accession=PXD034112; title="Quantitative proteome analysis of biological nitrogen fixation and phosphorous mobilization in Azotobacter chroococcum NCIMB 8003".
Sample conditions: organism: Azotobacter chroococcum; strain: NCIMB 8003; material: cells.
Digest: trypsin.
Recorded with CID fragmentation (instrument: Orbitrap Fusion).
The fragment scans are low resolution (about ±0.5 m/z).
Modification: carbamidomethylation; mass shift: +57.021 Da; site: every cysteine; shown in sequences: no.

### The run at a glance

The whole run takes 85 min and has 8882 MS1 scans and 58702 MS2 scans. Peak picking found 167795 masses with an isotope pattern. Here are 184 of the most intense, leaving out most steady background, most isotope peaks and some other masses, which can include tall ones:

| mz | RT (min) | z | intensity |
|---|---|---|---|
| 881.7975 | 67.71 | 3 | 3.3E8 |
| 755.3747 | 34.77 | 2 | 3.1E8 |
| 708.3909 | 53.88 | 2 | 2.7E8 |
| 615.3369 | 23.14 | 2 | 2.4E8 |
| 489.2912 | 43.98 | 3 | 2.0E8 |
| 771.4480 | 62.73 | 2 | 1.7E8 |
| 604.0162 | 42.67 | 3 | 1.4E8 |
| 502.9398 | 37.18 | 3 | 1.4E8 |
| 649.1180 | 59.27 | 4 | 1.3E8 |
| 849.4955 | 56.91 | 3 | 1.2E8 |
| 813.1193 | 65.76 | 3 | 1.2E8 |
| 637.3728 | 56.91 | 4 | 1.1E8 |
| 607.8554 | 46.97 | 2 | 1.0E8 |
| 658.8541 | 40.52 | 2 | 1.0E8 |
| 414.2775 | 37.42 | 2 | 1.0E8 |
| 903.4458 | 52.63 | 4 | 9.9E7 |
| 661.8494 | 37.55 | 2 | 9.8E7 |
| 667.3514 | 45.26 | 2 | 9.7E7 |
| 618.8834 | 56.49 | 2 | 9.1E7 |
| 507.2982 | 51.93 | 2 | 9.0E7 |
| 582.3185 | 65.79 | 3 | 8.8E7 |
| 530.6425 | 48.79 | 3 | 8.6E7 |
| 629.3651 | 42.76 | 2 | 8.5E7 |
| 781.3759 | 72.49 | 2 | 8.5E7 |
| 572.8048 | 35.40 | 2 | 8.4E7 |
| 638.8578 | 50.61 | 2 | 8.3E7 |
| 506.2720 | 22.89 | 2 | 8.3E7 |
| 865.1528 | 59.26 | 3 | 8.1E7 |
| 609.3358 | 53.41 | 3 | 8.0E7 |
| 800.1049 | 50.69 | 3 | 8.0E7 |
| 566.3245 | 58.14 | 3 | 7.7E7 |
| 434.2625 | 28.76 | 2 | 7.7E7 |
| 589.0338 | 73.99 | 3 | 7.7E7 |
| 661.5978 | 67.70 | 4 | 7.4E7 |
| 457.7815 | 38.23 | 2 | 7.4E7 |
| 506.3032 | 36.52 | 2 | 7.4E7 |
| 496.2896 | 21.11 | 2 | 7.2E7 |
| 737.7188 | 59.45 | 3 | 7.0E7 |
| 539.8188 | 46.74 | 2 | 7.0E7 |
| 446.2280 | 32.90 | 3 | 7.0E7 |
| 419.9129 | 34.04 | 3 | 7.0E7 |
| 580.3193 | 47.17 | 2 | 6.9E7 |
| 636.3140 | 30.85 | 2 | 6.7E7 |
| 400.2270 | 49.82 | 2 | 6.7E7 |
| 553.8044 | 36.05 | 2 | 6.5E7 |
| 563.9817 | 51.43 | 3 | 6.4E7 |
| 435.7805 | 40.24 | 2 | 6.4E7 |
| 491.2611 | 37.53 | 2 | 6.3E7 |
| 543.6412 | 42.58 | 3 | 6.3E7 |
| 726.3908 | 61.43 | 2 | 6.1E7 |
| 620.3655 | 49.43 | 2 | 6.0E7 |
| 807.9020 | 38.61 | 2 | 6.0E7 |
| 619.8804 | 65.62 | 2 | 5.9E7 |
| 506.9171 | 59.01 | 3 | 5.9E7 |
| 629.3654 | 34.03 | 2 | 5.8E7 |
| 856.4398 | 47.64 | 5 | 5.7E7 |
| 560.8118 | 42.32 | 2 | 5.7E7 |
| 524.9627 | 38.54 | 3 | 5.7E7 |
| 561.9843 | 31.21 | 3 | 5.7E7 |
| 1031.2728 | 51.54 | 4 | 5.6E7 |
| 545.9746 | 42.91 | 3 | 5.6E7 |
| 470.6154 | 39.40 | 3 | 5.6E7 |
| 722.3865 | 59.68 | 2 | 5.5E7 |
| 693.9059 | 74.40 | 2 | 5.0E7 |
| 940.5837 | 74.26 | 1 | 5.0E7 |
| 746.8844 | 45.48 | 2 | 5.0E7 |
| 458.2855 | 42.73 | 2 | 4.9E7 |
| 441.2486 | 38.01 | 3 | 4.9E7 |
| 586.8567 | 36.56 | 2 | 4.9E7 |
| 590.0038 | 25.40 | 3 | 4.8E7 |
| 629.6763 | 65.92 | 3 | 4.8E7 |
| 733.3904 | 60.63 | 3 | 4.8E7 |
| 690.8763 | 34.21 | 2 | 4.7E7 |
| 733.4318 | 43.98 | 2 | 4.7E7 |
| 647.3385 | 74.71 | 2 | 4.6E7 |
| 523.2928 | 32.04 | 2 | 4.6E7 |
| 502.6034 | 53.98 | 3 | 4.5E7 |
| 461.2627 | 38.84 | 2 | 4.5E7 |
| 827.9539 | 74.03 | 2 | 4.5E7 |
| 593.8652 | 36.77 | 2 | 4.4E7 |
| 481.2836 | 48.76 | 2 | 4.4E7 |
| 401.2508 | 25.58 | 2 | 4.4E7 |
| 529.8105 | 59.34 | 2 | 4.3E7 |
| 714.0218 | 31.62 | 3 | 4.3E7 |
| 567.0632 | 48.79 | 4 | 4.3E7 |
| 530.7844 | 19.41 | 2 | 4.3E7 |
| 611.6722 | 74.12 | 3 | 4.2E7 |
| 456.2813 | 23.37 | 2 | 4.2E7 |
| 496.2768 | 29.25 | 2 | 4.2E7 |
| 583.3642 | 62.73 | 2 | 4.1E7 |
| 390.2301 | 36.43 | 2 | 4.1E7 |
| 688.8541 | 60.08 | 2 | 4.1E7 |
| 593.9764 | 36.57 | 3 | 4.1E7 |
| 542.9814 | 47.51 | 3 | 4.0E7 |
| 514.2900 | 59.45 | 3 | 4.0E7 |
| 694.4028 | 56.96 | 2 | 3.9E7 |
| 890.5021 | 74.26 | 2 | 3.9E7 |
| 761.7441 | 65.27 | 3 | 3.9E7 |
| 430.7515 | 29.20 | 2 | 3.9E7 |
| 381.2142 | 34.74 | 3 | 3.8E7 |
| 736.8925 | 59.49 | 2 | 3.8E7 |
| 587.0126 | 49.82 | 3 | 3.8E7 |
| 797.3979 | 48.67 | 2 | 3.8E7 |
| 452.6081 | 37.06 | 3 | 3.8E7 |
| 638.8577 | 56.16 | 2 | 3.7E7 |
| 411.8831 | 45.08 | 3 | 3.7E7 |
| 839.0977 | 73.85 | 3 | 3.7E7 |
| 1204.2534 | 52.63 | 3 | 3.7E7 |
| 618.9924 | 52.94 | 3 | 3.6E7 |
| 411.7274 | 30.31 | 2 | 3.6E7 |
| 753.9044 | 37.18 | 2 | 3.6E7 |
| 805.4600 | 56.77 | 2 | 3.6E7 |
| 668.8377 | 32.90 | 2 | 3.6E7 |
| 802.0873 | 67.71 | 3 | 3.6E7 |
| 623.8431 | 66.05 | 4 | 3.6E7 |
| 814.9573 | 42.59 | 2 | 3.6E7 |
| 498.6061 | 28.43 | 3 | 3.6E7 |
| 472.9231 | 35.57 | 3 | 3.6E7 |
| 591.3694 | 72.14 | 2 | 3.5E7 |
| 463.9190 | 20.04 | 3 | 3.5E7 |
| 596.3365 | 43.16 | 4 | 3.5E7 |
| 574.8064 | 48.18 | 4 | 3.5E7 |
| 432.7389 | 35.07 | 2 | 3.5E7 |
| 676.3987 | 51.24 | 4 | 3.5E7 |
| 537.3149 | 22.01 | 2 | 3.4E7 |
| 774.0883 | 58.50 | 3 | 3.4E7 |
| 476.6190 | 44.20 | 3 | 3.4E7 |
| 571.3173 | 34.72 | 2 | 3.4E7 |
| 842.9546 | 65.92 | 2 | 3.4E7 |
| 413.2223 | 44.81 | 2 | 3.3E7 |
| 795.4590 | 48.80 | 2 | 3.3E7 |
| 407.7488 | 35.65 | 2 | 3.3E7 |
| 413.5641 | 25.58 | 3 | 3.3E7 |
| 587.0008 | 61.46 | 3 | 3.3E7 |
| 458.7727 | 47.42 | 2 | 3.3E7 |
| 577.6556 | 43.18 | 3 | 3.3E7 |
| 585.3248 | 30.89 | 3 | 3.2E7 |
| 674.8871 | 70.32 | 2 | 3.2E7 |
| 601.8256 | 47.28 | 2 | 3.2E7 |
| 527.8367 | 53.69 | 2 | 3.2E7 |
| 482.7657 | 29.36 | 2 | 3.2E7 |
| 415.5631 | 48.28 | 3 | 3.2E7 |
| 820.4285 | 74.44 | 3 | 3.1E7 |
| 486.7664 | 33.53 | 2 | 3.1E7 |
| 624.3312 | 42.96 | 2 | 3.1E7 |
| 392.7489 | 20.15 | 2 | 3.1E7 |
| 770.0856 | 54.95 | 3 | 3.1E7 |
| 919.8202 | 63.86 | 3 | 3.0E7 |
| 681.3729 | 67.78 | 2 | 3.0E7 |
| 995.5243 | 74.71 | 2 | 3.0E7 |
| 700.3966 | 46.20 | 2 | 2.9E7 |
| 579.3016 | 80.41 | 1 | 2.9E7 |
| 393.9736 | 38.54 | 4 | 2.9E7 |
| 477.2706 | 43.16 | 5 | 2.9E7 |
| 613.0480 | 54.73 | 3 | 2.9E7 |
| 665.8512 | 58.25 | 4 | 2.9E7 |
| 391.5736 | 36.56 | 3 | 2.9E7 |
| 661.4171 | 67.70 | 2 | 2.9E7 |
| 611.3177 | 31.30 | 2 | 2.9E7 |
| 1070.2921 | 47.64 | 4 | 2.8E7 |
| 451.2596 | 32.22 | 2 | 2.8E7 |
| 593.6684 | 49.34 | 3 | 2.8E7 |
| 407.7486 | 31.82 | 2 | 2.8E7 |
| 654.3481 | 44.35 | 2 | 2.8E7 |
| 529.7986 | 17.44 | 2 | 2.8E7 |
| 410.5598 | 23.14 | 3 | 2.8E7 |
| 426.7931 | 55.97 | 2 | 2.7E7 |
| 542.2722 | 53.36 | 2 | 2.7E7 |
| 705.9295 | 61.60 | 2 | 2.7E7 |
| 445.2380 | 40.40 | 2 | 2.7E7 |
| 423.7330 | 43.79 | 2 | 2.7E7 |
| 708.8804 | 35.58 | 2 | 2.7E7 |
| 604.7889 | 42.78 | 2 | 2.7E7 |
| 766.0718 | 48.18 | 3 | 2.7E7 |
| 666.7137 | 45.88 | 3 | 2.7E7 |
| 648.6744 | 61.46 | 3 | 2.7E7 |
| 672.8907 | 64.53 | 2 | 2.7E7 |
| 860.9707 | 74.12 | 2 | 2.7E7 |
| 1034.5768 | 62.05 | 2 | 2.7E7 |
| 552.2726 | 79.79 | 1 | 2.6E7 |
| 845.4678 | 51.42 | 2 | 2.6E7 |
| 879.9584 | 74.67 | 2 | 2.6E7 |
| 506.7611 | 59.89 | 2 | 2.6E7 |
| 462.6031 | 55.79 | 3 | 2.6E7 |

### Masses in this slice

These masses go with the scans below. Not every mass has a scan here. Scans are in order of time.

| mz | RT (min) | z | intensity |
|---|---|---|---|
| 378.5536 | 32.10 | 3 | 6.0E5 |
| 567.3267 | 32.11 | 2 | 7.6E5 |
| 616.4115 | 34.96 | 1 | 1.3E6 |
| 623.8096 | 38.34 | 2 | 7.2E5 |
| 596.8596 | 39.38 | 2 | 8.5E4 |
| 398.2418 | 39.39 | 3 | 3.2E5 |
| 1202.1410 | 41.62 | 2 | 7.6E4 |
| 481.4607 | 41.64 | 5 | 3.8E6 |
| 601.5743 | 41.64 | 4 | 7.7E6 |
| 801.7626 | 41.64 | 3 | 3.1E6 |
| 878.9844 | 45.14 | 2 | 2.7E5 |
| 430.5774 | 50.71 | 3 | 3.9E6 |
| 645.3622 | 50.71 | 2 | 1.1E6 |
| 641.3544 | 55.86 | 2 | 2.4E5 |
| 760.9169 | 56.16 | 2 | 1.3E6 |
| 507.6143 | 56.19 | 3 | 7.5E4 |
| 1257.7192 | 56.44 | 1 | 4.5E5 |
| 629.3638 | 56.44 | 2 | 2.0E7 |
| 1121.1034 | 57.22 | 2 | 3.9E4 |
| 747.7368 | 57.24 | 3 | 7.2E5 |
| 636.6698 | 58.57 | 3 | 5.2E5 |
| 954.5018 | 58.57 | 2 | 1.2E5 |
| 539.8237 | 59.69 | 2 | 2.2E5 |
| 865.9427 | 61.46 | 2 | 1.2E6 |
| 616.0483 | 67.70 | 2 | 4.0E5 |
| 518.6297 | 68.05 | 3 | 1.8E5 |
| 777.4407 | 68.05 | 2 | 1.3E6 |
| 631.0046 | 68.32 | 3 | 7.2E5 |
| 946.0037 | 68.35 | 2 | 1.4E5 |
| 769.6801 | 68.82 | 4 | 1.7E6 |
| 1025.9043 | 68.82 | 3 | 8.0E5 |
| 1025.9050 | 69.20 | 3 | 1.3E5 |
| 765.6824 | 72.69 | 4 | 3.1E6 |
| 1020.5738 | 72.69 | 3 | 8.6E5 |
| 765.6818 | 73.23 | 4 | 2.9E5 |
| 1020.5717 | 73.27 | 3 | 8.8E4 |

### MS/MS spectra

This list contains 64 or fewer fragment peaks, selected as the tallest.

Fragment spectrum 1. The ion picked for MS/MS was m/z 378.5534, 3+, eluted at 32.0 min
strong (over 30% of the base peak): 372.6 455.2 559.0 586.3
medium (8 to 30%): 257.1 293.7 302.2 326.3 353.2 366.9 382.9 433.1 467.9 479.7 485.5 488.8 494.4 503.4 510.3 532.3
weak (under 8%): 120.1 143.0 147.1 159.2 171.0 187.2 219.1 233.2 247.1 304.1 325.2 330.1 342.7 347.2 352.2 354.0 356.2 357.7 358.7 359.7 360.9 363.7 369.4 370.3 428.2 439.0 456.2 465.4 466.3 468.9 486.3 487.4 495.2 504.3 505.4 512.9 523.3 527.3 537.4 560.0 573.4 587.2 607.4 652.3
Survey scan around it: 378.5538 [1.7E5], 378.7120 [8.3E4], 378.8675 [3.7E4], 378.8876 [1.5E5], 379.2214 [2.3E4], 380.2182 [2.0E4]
Ranked matches:
1) QAGLLFKNDK (99%)
Peak assignments:
m/z 372.6: precursor-H2O+++
m/z 467.9: y8++
m/z 485.5: b9-H2O++
m/z 382.9: y6++
m/z 326.3: y5++
m/z 494.4: b9++ or y9-H2O++
m/z 353.2: b4-NH3
m/z 257.1: b3
m/z 503.4: y9++
m/z 147.1: y1
m/z 354.0: b4-NH3 13C
m/z 120.1: imm. F

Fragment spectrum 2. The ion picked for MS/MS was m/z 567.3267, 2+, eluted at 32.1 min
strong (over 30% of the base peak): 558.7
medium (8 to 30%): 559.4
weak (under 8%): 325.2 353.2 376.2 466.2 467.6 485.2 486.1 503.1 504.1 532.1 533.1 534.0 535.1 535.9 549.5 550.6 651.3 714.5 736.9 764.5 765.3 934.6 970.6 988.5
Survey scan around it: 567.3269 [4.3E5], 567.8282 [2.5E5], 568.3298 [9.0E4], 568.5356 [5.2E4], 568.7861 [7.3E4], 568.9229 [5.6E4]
Ranked matches:
1) QAGLLFKNDK (99%)
Peak assignments:
m/z 558.7: precursor-H2O++
m/z 651.3: y5
m/z 764.5: y6

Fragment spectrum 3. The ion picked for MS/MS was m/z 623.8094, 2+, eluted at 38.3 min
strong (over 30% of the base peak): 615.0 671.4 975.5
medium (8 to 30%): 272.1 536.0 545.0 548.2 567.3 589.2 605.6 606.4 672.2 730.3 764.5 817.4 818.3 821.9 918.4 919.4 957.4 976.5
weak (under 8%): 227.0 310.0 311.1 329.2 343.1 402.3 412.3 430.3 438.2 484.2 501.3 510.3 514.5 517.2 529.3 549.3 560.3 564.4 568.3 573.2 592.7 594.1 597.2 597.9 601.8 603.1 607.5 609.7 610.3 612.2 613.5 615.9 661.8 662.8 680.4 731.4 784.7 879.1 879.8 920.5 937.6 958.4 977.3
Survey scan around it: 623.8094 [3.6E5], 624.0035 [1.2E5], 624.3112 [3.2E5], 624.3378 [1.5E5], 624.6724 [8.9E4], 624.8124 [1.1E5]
Ranked matches:
1) TGIGTSYEQYK (99%)
Peak assignments:
m/z 615.0: precursor-H2O++
m/z 975.5: y8
m/z 817.4: y6
m/z 976.5: y8 13C
m/z 545.0: y9++
m/z 918.4: y7
m/z 730.3: y5
m/z 272.1: b3
m/z 818.3: y6 13C
m/z 567.3: y4
m/z 957.4: y8-H2O
m/z 412.3: b5-H2O
m/z 329.2: b4
m/z 731.4: y5 13C
m/z 438.2: y3
m/z 680.4: b7
m/z 573.2: y10++
m/z 430.3: b5
m/z 568.3: y4 13C
m/z 937.6: b9

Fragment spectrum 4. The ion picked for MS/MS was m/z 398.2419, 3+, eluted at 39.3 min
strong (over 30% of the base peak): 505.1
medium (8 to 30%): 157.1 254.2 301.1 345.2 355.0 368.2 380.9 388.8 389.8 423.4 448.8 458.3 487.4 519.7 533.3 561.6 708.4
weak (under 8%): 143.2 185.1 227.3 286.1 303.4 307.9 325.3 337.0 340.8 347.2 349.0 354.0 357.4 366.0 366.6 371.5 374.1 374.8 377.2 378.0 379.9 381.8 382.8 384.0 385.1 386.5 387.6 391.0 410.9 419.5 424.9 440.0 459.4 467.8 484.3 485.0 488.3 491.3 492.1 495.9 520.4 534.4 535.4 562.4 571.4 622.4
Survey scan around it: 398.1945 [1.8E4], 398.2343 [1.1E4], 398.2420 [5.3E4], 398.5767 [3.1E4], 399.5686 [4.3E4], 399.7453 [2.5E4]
Ranked matches:
1) ALYHHLLGLR (99%)
Peak assignments:
m/z 505.1: y8++
m/z 458.3: y4
m/z 368.2: b6++
m/z 561.6: y9++
m/z 345.2: y3
m/z 423.4: y7++
m/z 157.1: a2 or y1-H2O
m/z 708.4: y6
m/z 355.0: y6++
m/z 185.1: b2
m/z 571.4: y5
m/z 622.4: b5
m/z 459.4: y4 13C

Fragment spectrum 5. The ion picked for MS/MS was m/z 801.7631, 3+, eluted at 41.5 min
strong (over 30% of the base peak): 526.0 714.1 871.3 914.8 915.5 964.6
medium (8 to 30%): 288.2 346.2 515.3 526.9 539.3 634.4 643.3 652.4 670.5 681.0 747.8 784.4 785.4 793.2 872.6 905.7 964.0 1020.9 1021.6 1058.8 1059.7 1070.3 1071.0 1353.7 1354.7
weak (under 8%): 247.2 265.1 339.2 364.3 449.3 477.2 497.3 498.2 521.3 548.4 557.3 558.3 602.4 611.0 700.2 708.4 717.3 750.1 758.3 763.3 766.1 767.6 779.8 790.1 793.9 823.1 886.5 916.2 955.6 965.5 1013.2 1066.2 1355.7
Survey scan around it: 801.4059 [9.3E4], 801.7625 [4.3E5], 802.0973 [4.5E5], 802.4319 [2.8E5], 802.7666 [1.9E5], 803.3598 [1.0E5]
Ranked matches:
1) YTVLVSPHVNKDARDQYEIR (99%)
Peak assignments:
m/z 914.8: y15++
m/z 526.0: y8++
m/z 871.3: y14++
m/z 714.1: y18+++
m/z 1020.9: y17++
m/z 1070.3: y18++
m/z 681.0: y17+++
m/z 1058.8: b18++
m/z 964.0: y16++
m/z 346.2: b3-H2O
m/z 905.7: y15-H2O++
m/z 747.8: y19+++
m/z 288.2: y2
m/z 1353.7: b12
m/z 643.3: y16+++
m/z 247.2: b2-H2O
m/z 477.2: b4
m/z 364.3: b3
m/z 708.4: y5
m/z 558.3: b5-H2O
m/z 548.4: a5
m/z 265.1: b2
m/z 611.0: b11-H2O++

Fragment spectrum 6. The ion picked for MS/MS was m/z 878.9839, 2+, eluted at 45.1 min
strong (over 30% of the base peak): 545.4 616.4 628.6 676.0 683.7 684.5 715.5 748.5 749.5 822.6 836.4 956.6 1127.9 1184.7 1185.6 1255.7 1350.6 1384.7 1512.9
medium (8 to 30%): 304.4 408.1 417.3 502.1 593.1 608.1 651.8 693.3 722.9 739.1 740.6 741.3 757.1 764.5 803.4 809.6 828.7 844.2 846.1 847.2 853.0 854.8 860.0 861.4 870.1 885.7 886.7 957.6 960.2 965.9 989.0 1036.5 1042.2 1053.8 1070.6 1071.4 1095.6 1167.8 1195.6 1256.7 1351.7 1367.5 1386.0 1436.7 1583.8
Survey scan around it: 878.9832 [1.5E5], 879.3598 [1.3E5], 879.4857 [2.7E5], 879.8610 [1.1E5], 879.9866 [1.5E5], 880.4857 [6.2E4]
Ranked matches:
1) LMQEAGGNAGLVAKIER (99%)
Peak assignments:
m/z 1184.7: y12
m/z 715.5: y6
m/z 616.4: y5
m/z 1185.6: y12 13C
m/z 956.6: y9
m/z 1255.7: y13
m/z 628.6: y13++
m/z 822.6: y16++
m/z 1512.9: y15
m/z 1384.7: y14
m/z 545.4: y4
m/z 417.3: y3
m/z 1256.7: y13 13C
m/z 870.1: precursor-H2O++
m/z 885.7: y8
m/z 593.1: y12++
m/z 757.1: y15++
m/z 1070.6: y10
m/z 957.6: y9 13C
m/z 1071.4: y10 13C
m/z 828.7: y7
m/z 886.7: y8 13C
m/z 1195.6: b13-NH3

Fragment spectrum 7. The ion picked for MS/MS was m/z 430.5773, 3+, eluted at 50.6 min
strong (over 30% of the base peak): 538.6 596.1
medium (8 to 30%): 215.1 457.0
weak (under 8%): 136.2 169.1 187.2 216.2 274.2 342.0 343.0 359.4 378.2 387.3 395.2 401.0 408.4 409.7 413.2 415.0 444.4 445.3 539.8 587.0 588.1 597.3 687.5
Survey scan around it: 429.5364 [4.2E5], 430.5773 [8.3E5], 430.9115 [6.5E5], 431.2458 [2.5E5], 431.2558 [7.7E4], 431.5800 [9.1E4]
Ranked matches:
1) VDYPKGWGLVR (99%)
Peak assignments:
m/z 538.6: y9++
m/z 596.1: y10++
m/z 457.0: y8++
m/z 215.1: b2
m/z 378.2: b3
m/z 444.4: y4
m/z 415.0: b7-H2O++
m/z 408.4: y7++
m/z 587.0: y10-H2O++
m/z 187.2: a2
m/z 274.2: y2
m/z 136.2: imm. Y
m/z 445.3: y4 13C
m/z 687.5: y6

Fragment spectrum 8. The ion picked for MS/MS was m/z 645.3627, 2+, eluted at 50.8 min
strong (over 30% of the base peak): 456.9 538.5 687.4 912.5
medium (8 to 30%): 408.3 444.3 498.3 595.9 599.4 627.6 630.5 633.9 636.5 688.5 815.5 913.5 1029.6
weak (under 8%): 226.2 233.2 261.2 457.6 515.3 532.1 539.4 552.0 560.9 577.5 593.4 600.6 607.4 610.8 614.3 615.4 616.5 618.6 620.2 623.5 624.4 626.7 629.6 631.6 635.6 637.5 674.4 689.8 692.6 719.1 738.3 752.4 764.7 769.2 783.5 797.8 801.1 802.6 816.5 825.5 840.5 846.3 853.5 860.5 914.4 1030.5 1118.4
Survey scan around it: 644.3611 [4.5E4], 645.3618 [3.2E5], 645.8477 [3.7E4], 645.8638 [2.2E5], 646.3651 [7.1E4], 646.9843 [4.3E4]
Same neutral mass as scan 7, in a different charge state and at about the same time. Recurring here: scan 7's y4, y6, y7++, y8++, y9++ and y10++.
Ranked matches:
1) VDYPKGWGLVR (99%)
Peak assignments:
m/z 538.5: y9++
m/z 687.4: y6
m/z 456.9: y8++
m/z 912.5: y8
m/z 636.5: precursor-H2O++
m/z 913.5: y8 13C
m/z 408.3: y7++
m/z 688.5: y6 13C
m/z 595.9: y10++
m/z 815.5: y7
m/z 630.5: y5
m/z 444.3: y4
m/z 631.6: y5 13C
m/z 816.5: y7 13C

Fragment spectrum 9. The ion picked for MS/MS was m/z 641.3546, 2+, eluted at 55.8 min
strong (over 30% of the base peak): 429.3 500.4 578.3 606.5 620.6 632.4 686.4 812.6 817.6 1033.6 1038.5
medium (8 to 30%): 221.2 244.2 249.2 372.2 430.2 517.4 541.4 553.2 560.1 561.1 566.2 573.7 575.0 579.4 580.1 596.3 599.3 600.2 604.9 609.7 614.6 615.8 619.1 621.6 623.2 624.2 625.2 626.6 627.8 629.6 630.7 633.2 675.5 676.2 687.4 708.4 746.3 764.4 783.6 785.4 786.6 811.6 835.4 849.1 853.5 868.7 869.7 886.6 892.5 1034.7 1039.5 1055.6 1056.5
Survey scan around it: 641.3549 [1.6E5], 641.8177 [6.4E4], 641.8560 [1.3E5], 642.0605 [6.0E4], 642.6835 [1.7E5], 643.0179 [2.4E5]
Ranked matches:
1) TFFTVSVAGQPK (99%)
Peak assignments:
m/z 686.4: y7
m/z 632.4: precursor-H2O++
m/z 429.3: y4
m/z 500.4: y5
m/z 1033.6: y10
m/z 578.3: b5-H2O
m/z 1038.5: b10
m/z 599.3: y6
m/z 579.4: b5-H2O 13C
m/z 596.3: b5
m/z 687.4: y7 13C
m/z 886.6: y9
m/z 517.4: y10++
m/z 785.4: y8
m/z 1034.7: y10 13C
m/z 249.2: b2
m/z 244.2: y2
m/z 853.5: b8
m/z 221.2: a2
m/z 1039.5: b10 13C
m/z 835.4: b8-H2O
m/z 372.2: y3
m/z 430.2: y4 13C
m/z 600.2: y6 13C
m/z 764.4: b7-H2O
m/z 892.5: b9-H2O
m/z 786.6: y8 13C

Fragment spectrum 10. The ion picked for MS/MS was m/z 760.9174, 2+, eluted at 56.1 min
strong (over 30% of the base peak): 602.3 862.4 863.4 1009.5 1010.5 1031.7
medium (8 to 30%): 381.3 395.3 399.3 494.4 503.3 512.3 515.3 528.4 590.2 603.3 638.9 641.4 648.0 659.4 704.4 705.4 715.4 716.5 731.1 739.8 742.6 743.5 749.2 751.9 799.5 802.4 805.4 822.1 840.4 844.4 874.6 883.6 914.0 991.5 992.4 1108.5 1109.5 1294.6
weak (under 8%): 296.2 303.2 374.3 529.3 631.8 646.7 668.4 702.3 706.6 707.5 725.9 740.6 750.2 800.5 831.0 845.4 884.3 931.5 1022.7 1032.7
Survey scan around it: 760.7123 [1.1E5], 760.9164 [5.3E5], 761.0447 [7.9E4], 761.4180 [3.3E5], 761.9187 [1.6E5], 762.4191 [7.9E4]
Ranked matches:
1) LISVVFGTNSEQAR (99%)
Peak assignments:
m/z 862.4: y8
m/z 1009.5: y9
m/z 1010.5: y9 13C
m/z 863.4: y8 13C
m/z 1108.5: y10
m/z 704.4: y6 or y13++
m/z 641.4: b6-H2O
m/z 751.9: precursor-H2O++
m/z 512.3: b5
m/z 991.5: y9-H2O
m/z 659.4: b6
m/z 805.4: y7
m/z 648.0: y12++
m/z 494.4: b5-H2O
m/z 395.3: b4-H2O
m/z 590.2: y5
m/z 844.4: y8-H2O
m/z 503.3: y4
m/z 1109.5: y10 13C
m/z 1294.6: y12
m/z 799.5: b8-H2O
m/z 296.2: b3-H2O
m/z 374.3: y3
m/z 931.5: b9

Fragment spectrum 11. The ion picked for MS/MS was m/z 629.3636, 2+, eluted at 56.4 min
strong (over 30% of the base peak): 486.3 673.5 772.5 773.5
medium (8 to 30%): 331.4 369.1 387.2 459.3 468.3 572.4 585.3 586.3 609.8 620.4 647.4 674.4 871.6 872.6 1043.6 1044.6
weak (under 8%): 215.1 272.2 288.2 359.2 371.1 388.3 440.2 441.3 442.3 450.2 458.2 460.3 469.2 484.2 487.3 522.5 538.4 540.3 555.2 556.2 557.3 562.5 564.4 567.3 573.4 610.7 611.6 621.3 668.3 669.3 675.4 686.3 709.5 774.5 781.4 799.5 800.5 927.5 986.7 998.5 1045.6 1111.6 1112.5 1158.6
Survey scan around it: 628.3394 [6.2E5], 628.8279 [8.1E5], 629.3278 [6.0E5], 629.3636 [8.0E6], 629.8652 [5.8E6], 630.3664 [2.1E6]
Ranked matches:
1) VDGDVVTLQALK (99%)
Peak assignments:
m/z 772.5: y7
m/z 673.5: y6
m/z 773.5: y7 13C
m/z 486.3: b5
m/z 387.2: b4
m/z 585.3: b6
m/z 1043.6: y10
m/z 674.4: y6 13C
m/z 459.3: y4
m/z 871.6: y8
m/z 572.4: y5
m/z 468.3: b5-H2O
m/z 620.4: precursor-H2O++
m/z 369.1: b4-H2O
m/z 586.3: b6 13C
m/z 872.6: y8 13C
m/z 1044.6: y10 13C
m/z 331.4: y3
m/z 668.3: b7-H2O
m/z 799.5: b8
m/z 441.3: y4-H2O
m/z 458.2: a5
m/z 567.3: b6-H2O
m/z 1111.6: b11
m/z 927.5: b9
m/z 215.1: b2
m/z 573.4: y5 13C
m/z 487.3: b5 13C
m/z 557.3: a6
m/z 388.3: b4 13C
m/z 1112.5: b11 13C
m/z 460.3: y4 13C
m/z 359.2: a4
m/z 781.4: b8-H2O
m/z 986.7: y9
m/z 272.2: b3
m/z 998.5: b10
m/z 669.3: b7-H2O 13C
m/z 800.5: b8 13C
m/z 686.3: b7

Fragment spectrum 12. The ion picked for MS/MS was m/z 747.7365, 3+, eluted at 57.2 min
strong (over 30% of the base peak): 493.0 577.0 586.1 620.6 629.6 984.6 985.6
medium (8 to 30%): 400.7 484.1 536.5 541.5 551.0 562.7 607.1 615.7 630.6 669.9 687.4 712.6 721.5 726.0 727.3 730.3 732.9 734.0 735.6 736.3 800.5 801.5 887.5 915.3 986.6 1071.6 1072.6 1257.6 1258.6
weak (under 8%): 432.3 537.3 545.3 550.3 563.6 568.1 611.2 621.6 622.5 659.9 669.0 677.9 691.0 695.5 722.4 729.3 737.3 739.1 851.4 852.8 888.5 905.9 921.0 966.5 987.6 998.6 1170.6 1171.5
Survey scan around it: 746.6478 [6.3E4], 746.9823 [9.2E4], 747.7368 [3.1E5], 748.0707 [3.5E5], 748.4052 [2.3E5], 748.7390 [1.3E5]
Ranked matches:
1) YASRPYIFTASPSPSAIASVR (90%)
Peak assignments:
m/z 629.6: b11++
m/z 984.6: y10 or b19++
m/z 493.0: y10++
m/z 620.6: b11-H2O++
m/z 577.0: b10-H2O++
m/z 586.1: b10++
m/z 800.5: y8
m/z 721.5: b13++
m/z 712.6: b13-H2O++
m/z 1257.6: b11
m/z 1258.6: b11 13C
m/z 536.5: y11++
m/z 887.5: y9
m/z 1071.6: y11
m/z 801.5: y8 13C
m/z 400.7: y8++
m/z 1072.6: y11 13C
m/z 998.6: b8
m/z 851.4: b7
m/z 677.9: b12++
m/z 550.3: b9++
m/z 432.3: y4
m/z 888.5: y9 13C
m/z 1170.6: b10
m/z 545.3: y5

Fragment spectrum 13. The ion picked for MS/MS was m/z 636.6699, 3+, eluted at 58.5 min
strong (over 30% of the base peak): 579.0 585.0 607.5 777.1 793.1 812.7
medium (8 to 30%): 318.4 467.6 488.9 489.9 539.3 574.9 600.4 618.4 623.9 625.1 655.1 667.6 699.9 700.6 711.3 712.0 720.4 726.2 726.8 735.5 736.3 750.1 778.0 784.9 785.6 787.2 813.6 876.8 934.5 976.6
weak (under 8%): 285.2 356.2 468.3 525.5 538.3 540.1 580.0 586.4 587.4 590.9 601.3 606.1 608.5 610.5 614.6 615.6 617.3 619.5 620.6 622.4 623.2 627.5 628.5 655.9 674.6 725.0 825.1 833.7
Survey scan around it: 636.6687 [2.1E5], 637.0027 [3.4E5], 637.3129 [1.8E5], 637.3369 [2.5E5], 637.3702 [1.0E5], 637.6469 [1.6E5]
Ranked matches:
1) GVQAMLPKGDEFPYTVR (99%)
Peak assignments:
m/z 812.7: y14++
m/z 585.0: y15+++
m/z 777.1: y13++
m/z 655.1: y11++
m/z 318.4: y5++
m/z 876.8: y15++
m/z 711.3: y12++
m/z 600.4: b6
m/z 618.4: y5-NH3
m/z 617.3: y5-H2O
m/z 356.2: b4
m/z 285.2: b3
m/z 538.3: y4

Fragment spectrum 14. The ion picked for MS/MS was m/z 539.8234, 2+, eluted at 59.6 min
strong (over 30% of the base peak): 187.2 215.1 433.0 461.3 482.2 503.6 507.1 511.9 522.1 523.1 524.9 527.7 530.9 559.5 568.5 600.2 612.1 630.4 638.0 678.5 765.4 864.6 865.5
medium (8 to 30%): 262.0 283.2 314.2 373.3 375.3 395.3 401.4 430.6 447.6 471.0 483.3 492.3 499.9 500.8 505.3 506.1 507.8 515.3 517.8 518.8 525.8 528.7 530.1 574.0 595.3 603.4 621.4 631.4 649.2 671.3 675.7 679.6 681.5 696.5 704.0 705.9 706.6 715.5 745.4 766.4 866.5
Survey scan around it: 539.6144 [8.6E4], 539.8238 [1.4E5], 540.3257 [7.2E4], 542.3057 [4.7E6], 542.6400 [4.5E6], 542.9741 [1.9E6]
Ranked matches:
1) TLVSGFVLSR (98%)
Peak assignments:
m/z 864.6: y8
m/z 765.4: y7
m/z 530.9: precursor-H2O++
m/z 215.1: b2
m/z 865.5: y8 13C
m/z 433.0: y8++
m/z 187.2: a2
m/z 678.5: y6
m/z 766.4: y7 13C
m/z 314.2: b3
m/z 373.3: a4
m/z 621.4: y5
m/z 375.3: y3
m/z 603.4: y5-H2O
m/z 262.0: y2
m/z 401.4: b4

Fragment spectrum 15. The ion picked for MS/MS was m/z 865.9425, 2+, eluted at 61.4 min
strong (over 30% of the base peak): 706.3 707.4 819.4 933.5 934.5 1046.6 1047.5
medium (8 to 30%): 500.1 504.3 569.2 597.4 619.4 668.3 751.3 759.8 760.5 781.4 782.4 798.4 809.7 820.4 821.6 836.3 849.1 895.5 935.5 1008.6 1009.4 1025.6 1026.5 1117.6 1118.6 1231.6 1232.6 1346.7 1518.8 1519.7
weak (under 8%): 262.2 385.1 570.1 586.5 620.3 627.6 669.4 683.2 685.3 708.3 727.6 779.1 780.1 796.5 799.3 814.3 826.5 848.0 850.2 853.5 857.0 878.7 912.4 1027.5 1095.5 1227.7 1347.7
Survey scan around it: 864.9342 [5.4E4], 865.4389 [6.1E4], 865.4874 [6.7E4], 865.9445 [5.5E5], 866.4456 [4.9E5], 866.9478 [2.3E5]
Ranked matches:
1) LVGDDNALNISDEISR (99%)
Peak assignments:
m/z 706.3: y6
m/z 933.5: y8
m/z 707.4: y6 13C
m/z 934.5: y8 13C
m/z 819.4: y7
m/z 1046.6: y9
m/z 668.3: b7-NH3
m/z 1025.6: b10
m/z 820.4: y7 13C
m/z 781.4: b8-NH3
m/z 504.3: y4
m/z 759.8: y14++
m/z 619.4: y5
m/z 809.7: y15++
m/z 1008.6: b10-NH3
m/z 1026.5: b10 13C
m/z 798.4: b8
m/z 1231.6: y11
m/z 1117.6: y10
m/z 1009.4: b10-NH3 13C
m/z 782.4: b8-NH3 13C
m/z 1346.7: y12
m/z 597.4: b6-NH3
m/z 1518.8: y14
m/z 685.3: b7
m/z 262.2: y2
m/z 1227.7: b12
m/z 620.3: y5 13C
m/z 857.0: precursor-H2O++
m/z 1347.7: y12 13C
m/z 385.1: b4
m/z 912.4: b9
m/z 669.4: b7-NH3 13C
m/z 799.3: b8 13C
m/z 1095.5: b11-NH3

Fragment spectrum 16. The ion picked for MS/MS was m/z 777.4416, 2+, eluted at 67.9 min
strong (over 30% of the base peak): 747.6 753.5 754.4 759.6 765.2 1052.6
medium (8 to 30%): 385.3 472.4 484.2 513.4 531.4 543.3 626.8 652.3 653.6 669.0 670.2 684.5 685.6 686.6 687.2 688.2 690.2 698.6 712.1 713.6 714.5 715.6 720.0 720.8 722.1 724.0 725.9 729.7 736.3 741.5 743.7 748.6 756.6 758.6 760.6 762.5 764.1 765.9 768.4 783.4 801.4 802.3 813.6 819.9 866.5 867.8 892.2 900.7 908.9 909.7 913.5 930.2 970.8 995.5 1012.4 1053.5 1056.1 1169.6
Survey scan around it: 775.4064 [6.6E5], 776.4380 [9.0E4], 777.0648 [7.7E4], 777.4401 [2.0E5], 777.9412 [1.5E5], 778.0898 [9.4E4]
Ranked matches:
1) SATLEGELPLASLPR (99%)
Peak assignments:
m/z 753.5: y7
m/z 1052.6: y10
m/z 754.4: y7 13C
m/z 866.5: y8
m/z 484.2: b5-H2O
m/z 783.4: b8-H2O
m/z 670.2: b7-H2O
m/z 1053.5: y10 13C
m/z 688.2: b7
m/z 995.5: y9
m/z 1169.6: b12
m/z 768.4: precursor-H2O++
m/z 472.4: y4
m/z 543.3: y5
m/z 801.4: b8
m/z 385.3: y3

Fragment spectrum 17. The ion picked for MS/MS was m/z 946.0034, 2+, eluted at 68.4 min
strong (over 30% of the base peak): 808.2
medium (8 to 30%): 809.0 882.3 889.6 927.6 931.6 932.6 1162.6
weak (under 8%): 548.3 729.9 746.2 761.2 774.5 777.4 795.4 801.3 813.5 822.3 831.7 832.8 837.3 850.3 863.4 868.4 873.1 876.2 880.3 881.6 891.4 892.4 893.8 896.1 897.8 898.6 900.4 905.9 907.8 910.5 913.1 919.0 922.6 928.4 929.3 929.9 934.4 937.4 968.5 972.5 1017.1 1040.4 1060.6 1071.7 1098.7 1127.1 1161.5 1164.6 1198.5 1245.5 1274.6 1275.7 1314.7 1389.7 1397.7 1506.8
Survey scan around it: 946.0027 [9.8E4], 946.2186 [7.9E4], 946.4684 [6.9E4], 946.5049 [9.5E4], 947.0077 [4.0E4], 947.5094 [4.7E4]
Ranked matches:
1) LYPQDITEHFVYLPR (99%)
Peak assignments:
m/z 808.2: y13++
m/z 931.6: y7
m/z 889.6: y14++
m/z 1274.6: y10
m/z 548.3: y4
m/z 1275.7: y10 13C
m/z 1506.8: b12
m/z 1389.7: y11
m/z 1060.6: y8
m/z 777.4: y6-NH3
m/z 813.5: b7-H2O

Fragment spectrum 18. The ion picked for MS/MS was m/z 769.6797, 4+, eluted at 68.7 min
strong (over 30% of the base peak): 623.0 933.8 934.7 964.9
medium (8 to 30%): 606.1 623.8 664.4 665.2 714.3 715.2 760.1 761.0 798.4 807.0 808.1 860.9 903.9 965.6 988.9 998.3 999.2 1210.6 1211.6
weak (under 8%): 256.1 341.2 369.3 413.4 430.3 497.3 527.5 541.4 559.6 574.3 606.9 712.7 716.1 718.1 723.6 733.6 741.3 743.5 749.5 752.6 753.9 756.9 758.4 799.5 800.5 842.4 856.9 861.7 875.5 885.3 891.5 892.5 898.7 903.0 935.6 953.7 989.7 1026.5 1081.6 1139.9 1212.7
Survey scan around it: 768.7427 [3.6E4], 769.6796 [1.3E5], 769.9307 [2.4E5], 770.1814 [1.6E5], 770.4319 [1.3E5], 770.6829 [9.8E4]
Ranked matches:
1) LAALKPGM(+15.99)PWEPGVALTPLPEPGKSDFLK (98%)
Peak assignments:
m/z 933.8: y18++
m/z 623.0: y18+++
m/z 964.9: y27+++
m/z 860.9: y24+++
m/z 606.1: b11++
m/z 715.2: y13++
m/z 1210.6: b11
m/z 998.3: y19++
m/z 1211.6: b11 13C
m/z 664.4: y12++
m/z 807.0: y15++
m/z 798.4: b8
m/z 369.3: b4
m/z 497.3: b5
m/z 891.5: y8
m/z 541.4: b10++
m/z 256.1: b3
m/z 799.5: b8 13C
m/z 1081.6: b10
m/z 1139.9: y21++

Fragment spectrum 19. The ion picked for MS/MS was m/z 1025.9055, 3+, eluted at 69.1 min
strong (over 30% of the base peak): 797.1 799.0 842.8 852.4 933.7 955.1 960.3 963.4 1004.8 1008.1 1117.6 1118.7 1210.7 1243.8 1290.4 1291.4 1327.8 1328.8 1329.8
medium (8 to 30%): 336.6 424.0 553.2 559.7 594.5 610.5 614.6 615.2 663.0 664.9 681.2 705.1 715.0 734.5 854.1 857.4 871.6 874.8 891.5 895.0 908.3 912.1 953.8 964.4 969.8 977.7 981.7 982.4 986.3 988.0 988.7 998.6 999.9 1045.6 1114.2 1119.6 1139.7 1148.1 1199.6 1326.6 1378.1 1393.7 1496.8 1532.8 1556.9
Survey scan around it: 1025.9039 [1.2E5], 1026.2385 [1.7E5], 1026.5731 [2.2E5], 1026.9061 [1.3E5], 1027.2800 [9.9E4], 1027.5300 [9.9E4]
The same neutral mass as scan 18, at another charge and at about the same time. Recurring here: that scan's b11, y8, y13++, y18++ and y21++.
Ranked matches:
1) LAALKPGM(+15.99)PWEPGVALTPLPEPGKSDFLK (90%)
Peak assignments:
m/z 1327.8: y12
m/z 1117.6: y10
m/z 933.7: y18++
m/z 1118.7: y10 13C
m/z 1210.7: b11
m/z 1290.4: y24++
m/z 852.4: b25+++
m/z 891.5: y8
m/z 1139.7: y21++
m/z 594.5: b6
m/z 715.0: y13++

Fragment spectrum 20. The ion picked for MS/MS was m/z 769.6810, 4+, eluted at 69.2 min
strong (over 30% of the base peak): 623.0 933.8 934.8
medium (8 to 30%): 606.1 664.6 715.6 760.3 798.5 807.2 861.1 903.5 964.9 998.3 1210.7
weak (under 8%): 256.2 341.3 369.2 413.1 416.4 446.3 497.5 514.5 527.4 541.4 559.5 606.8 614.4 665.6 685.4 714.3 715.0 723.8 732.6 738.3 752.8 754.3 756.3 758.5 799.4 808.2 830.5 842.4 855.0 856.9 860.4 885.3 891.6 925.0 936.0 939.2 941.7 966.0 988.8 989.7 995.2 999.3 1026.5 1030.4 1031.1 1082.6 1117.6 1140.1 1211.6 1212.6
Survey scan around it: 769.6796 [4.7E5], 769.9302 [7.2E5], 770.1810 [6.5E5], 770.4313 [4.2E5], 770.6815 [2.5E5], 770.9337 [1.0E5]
The same neutral mass as scan 19, in a different charge state and at about the same time. Recurring here: scan 19's b11, y8, y10 and y18++.
Ranked matches:
1) LAALKPGM(+15.99)PWEPGVALTPLPEPGKSDFLK (98%)
Peak assignments:
m/z 933.8: y18++
m/z 623.0: y18+++
m/z 964.9: y27+++
m/z 606.1: b11++
m/z 998.3: y19++
m/z 807.2: y15++
m/z 1210.7: b11
m/z 798.5: b8
m/z 664.6: y12++
m/z 760.3: y21+++
m/z 903.5: y25+++
m/z 1211.6: b11 13C
m/z 497.5: b5
m/z 1117.6: y10
m/z 256.2: b3
m/z 891.6: y8
m/z 732.6: b14++
m/z 799.4: b8 13C

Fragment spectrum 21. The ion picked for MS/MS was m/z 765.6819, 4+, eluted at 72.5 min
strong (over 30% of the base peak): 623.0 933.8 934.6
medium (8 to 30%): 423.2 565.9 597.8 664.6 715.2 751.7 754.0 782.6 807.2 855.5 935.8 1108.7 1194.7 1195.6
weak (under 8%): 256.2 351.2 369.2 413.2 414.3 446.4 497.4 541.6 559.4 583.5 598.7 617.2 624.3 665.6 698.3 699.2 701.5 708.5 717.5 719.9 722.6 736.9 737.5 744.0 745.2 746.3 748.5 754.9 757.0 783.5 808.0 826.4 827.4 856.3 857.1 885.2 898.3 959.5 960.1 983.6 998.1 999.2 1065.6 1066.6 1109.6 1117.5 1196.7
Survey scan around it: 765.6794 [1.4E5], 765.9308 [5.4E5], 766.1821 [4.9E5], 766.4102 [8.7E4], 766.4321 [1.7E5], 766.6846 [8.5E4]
Compared with scan 18, the neutral mass is about 15.99 Da lighter. Recurring here: that scan's b3, b5, y12++, y15++, y18++, y18+++ and y19++. Shifted by that mass, divided by the ion's charge: that scan's b8 to 782.6, b10 to 1065.6, b11 to 1194.7, b11++ to 597.8, y24+++ to 855.5.
Ranked matches:
1) LAALKPGMPWEPGVALTPLPEPGKSDFLK (99%)
Peak assignments:
m/z 623.0: y18+++
m/z 933.8: y18++
m/z 664.6: y12++
m/z 807.2: y15++
m/z 1194.7: b11
m/z 715.2: y13++ or b14-H2O++
m/z 597.8: b11++
m/z 751.7: b15-NH3++
m/z 782.6: b8
m/z 855.5: y24+++
m/z 497.4: b5
m/z 783.5: b8 13C
m/z 737.5: y6
m/z 998.1: y19++
m/z 256.2: b3
m/z 1065.6: b10
m/z 1117.5: y10

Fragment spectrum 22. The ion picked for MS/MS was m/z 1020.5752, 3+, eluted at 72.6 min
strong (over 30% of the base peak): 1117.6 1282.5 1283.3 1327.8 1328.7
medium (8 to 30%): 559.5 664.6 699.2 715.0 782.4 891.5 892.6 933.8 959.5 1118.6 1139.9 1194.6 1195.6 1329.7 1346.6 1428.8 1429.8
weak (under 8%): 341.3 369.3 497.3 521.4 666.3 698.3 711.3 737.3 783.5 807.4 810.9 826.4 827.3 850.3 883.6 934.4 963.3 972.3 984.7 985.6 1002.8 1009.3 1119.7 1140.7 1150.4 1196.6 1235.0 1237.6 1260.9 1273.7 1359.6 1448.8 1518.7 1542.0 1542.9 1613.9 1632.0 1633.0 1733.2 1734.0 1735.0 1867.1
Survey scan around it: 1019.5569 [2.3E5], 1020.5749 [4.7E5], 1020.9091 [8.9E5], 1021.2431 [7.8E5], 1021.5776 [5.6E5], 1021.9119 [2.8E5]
Same neutral mass as scan 21, at another charge and at about the same time. Recurring here: that scan's b5, b8, b11, y6, y10, y12++ and y18++.
Ranked matches:
1) LAALKPGMPWEPGVALTPLPEPGKSDFLK (90%)
Peak assignments:
m/z 1282.5: y24++
m/z 1327.8: y12
m/z 1328.7: y12 13C
m/z 1117.6: y10
m/z 933.8: y18++
m/z 1194.6: b11
m/z 891.5: y8
m/z 1428.8: y13
m/z 559.5: y10++
m/z 1118.6: y10 13C
m/z 1195.6: b11 13C
m/z 1429.8: y13 13C
m/z 782.4: b8
m/z 664.6: y12++
m/z 1139.9: y21++
m/z 1346.6: y25++
m/z 892.6: y8 13C
m/z 959.5: y27+++
m/z 715.0: y13++
m/z 783.5: b8 13C
m/z 341.3: a4
m/z 369.3: b4
m/z 497.3: b5
m/z 1633.0: b16 13C
m/z 1542.0: y14
m/z 1613.9: b16-H2O
m/z 1632.0: b16
m/z 737.3: y6

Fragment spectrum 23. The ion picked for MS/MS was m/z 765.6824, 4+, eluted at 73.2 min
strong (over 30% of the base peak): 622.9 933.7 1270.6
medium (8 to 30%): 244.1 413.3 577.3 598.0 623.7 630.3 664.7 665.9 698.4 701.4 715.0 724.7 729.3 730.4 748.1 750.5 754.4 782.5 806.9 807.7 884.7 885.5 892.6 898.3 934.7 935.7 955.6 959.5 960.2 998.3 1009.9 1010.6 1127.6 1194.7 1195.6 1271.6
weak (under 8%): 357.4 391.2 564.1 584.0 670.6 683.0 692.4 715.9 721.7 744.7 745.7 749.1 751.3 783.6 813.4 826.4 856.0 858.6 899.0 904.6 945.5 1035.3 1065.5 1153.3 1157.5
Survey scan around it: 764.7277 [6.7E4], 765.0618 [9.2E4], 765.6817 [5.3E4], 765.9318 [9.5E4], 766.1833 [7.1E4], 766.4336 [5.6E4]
Same precursor as scan 21. Shared peaks include that scan's b10, b11, b11++, y12++, y15++, y18++, y18+++ and y19++.
Ranked matches:
1) LAALKPGMPWEPGVALTPLPEPGKSDFLK (90%)
Peak assignments:
m/z 622.9: y18+++
m/z 933.7: y18++
m/z 577.3: b6-NH3
m/z 664.7: y12++
m/z 1194.7: b11
m/z 1195.6: b11 13C
m/z 598.0: b11++
m/z 885.5: y17++ or b26+++
m/z 715.0: y13++
m/z 806.9: y15++
m/z 724.7: b14++
m/z 782.5: b8
m/z 998.3: y19++
m/z 959.5: y27+++
m/z 1065.5: b10
m/z 783.6: b8 13C
m/z 1153.3: b23-H2O++

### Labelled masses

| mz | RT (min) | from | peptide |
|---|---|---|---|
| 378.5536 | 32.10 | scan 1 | QAGLLFKNDK |
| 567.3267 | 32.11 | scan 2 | QAGLLFKNDK |
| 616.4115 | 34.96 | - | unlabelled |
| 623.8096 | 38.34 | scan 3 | TGIGTSYEQYK |
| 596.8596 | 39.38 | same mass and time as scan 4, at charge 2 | ALYHHLLGLR |
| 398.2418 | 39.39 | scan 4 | ALYHHLLGLR |
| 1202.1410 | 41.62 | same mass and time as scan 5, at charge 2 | YTVLVSPHVNKDARDQYEIR |
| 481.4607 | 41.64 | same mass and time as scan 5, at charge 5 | YTVLVSPHVNKDARDQYEIR |
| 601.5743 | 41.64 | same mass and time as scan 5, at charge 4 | YTVLVSPHVNKDARDQYEIR |
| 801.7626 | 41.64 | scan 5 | YTVLVSPHVNKDARDQYEIR |
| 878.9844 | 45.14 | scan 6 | LMQEAGGNAGLVAKIER |
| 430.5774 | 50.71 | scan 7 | VDYPKGWGLVR |
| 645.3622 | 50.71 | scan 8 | VDYPKGWGLVR |
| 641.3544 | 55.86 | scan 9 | TFFTVSVAGQPK |
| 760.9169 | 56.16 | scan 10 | LISVVFGTNSEQAR |
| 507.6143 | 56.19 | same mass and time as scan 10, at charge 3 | LISVVFGTNSEQAR |
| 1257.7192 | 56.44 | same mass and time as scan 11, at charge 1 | VDGDVVTLQALK |
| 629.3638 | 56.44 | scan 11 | VDGDVVTLQALK |
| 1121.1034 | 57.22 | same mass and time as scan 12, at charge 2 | YASRPYIFTASPSPSAIASVR |
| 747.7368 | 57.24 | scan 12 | YASRPYIFTASPSPSAIASVR |
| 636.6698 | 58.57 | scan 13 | GVQAMLPKGDEFPYTVR |
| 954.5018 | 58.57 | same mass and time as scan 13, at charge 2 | GVQAMLPKGDEFPYTVR |
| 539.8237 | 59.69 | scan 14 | TLVSGFVLSR |
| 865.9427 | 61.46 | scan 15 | LVGDDNALNISDEISR |
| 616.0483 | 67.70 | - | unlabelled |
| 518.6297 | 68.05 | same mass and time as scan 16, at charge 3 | SATLEGELPLASLPR |
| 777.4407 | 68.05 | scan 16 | SATLEGELPLASLPR |
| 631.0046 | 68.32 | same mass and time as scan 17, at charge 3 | LYPQDITEHFVYLPR |
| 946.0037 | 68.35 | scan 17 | LYPQDITEHFVYLPR |
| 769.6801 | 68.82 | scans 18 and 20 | LAALKPGM(+15.99)PWEPGVALTPLPEPGKSDFLK |
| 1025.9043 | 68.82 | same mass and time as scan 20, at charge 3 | LAALKPGM(+15.99)PWEPGVALTPLPEPGKSDFLK |
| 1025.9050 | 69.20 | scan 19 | LAALKPGM(+15.99)PWEPGVALTPLPEPGKSDFLK |
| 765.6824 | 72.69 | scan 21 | LAALKPGMPWEPGVALTPLPEPGKSDFLK |
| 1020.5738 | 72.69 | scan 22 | LAALKPGMPWEPGVALTPLPEPGKSDFLK |
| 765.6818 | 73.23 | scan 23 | LAALKPGMPWEPGVALTPLPEPGKSDFLK |
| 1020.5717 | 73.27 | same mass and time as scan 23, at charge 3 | LAALKPGMPWEPGVALTPLPEPGKSDFLK |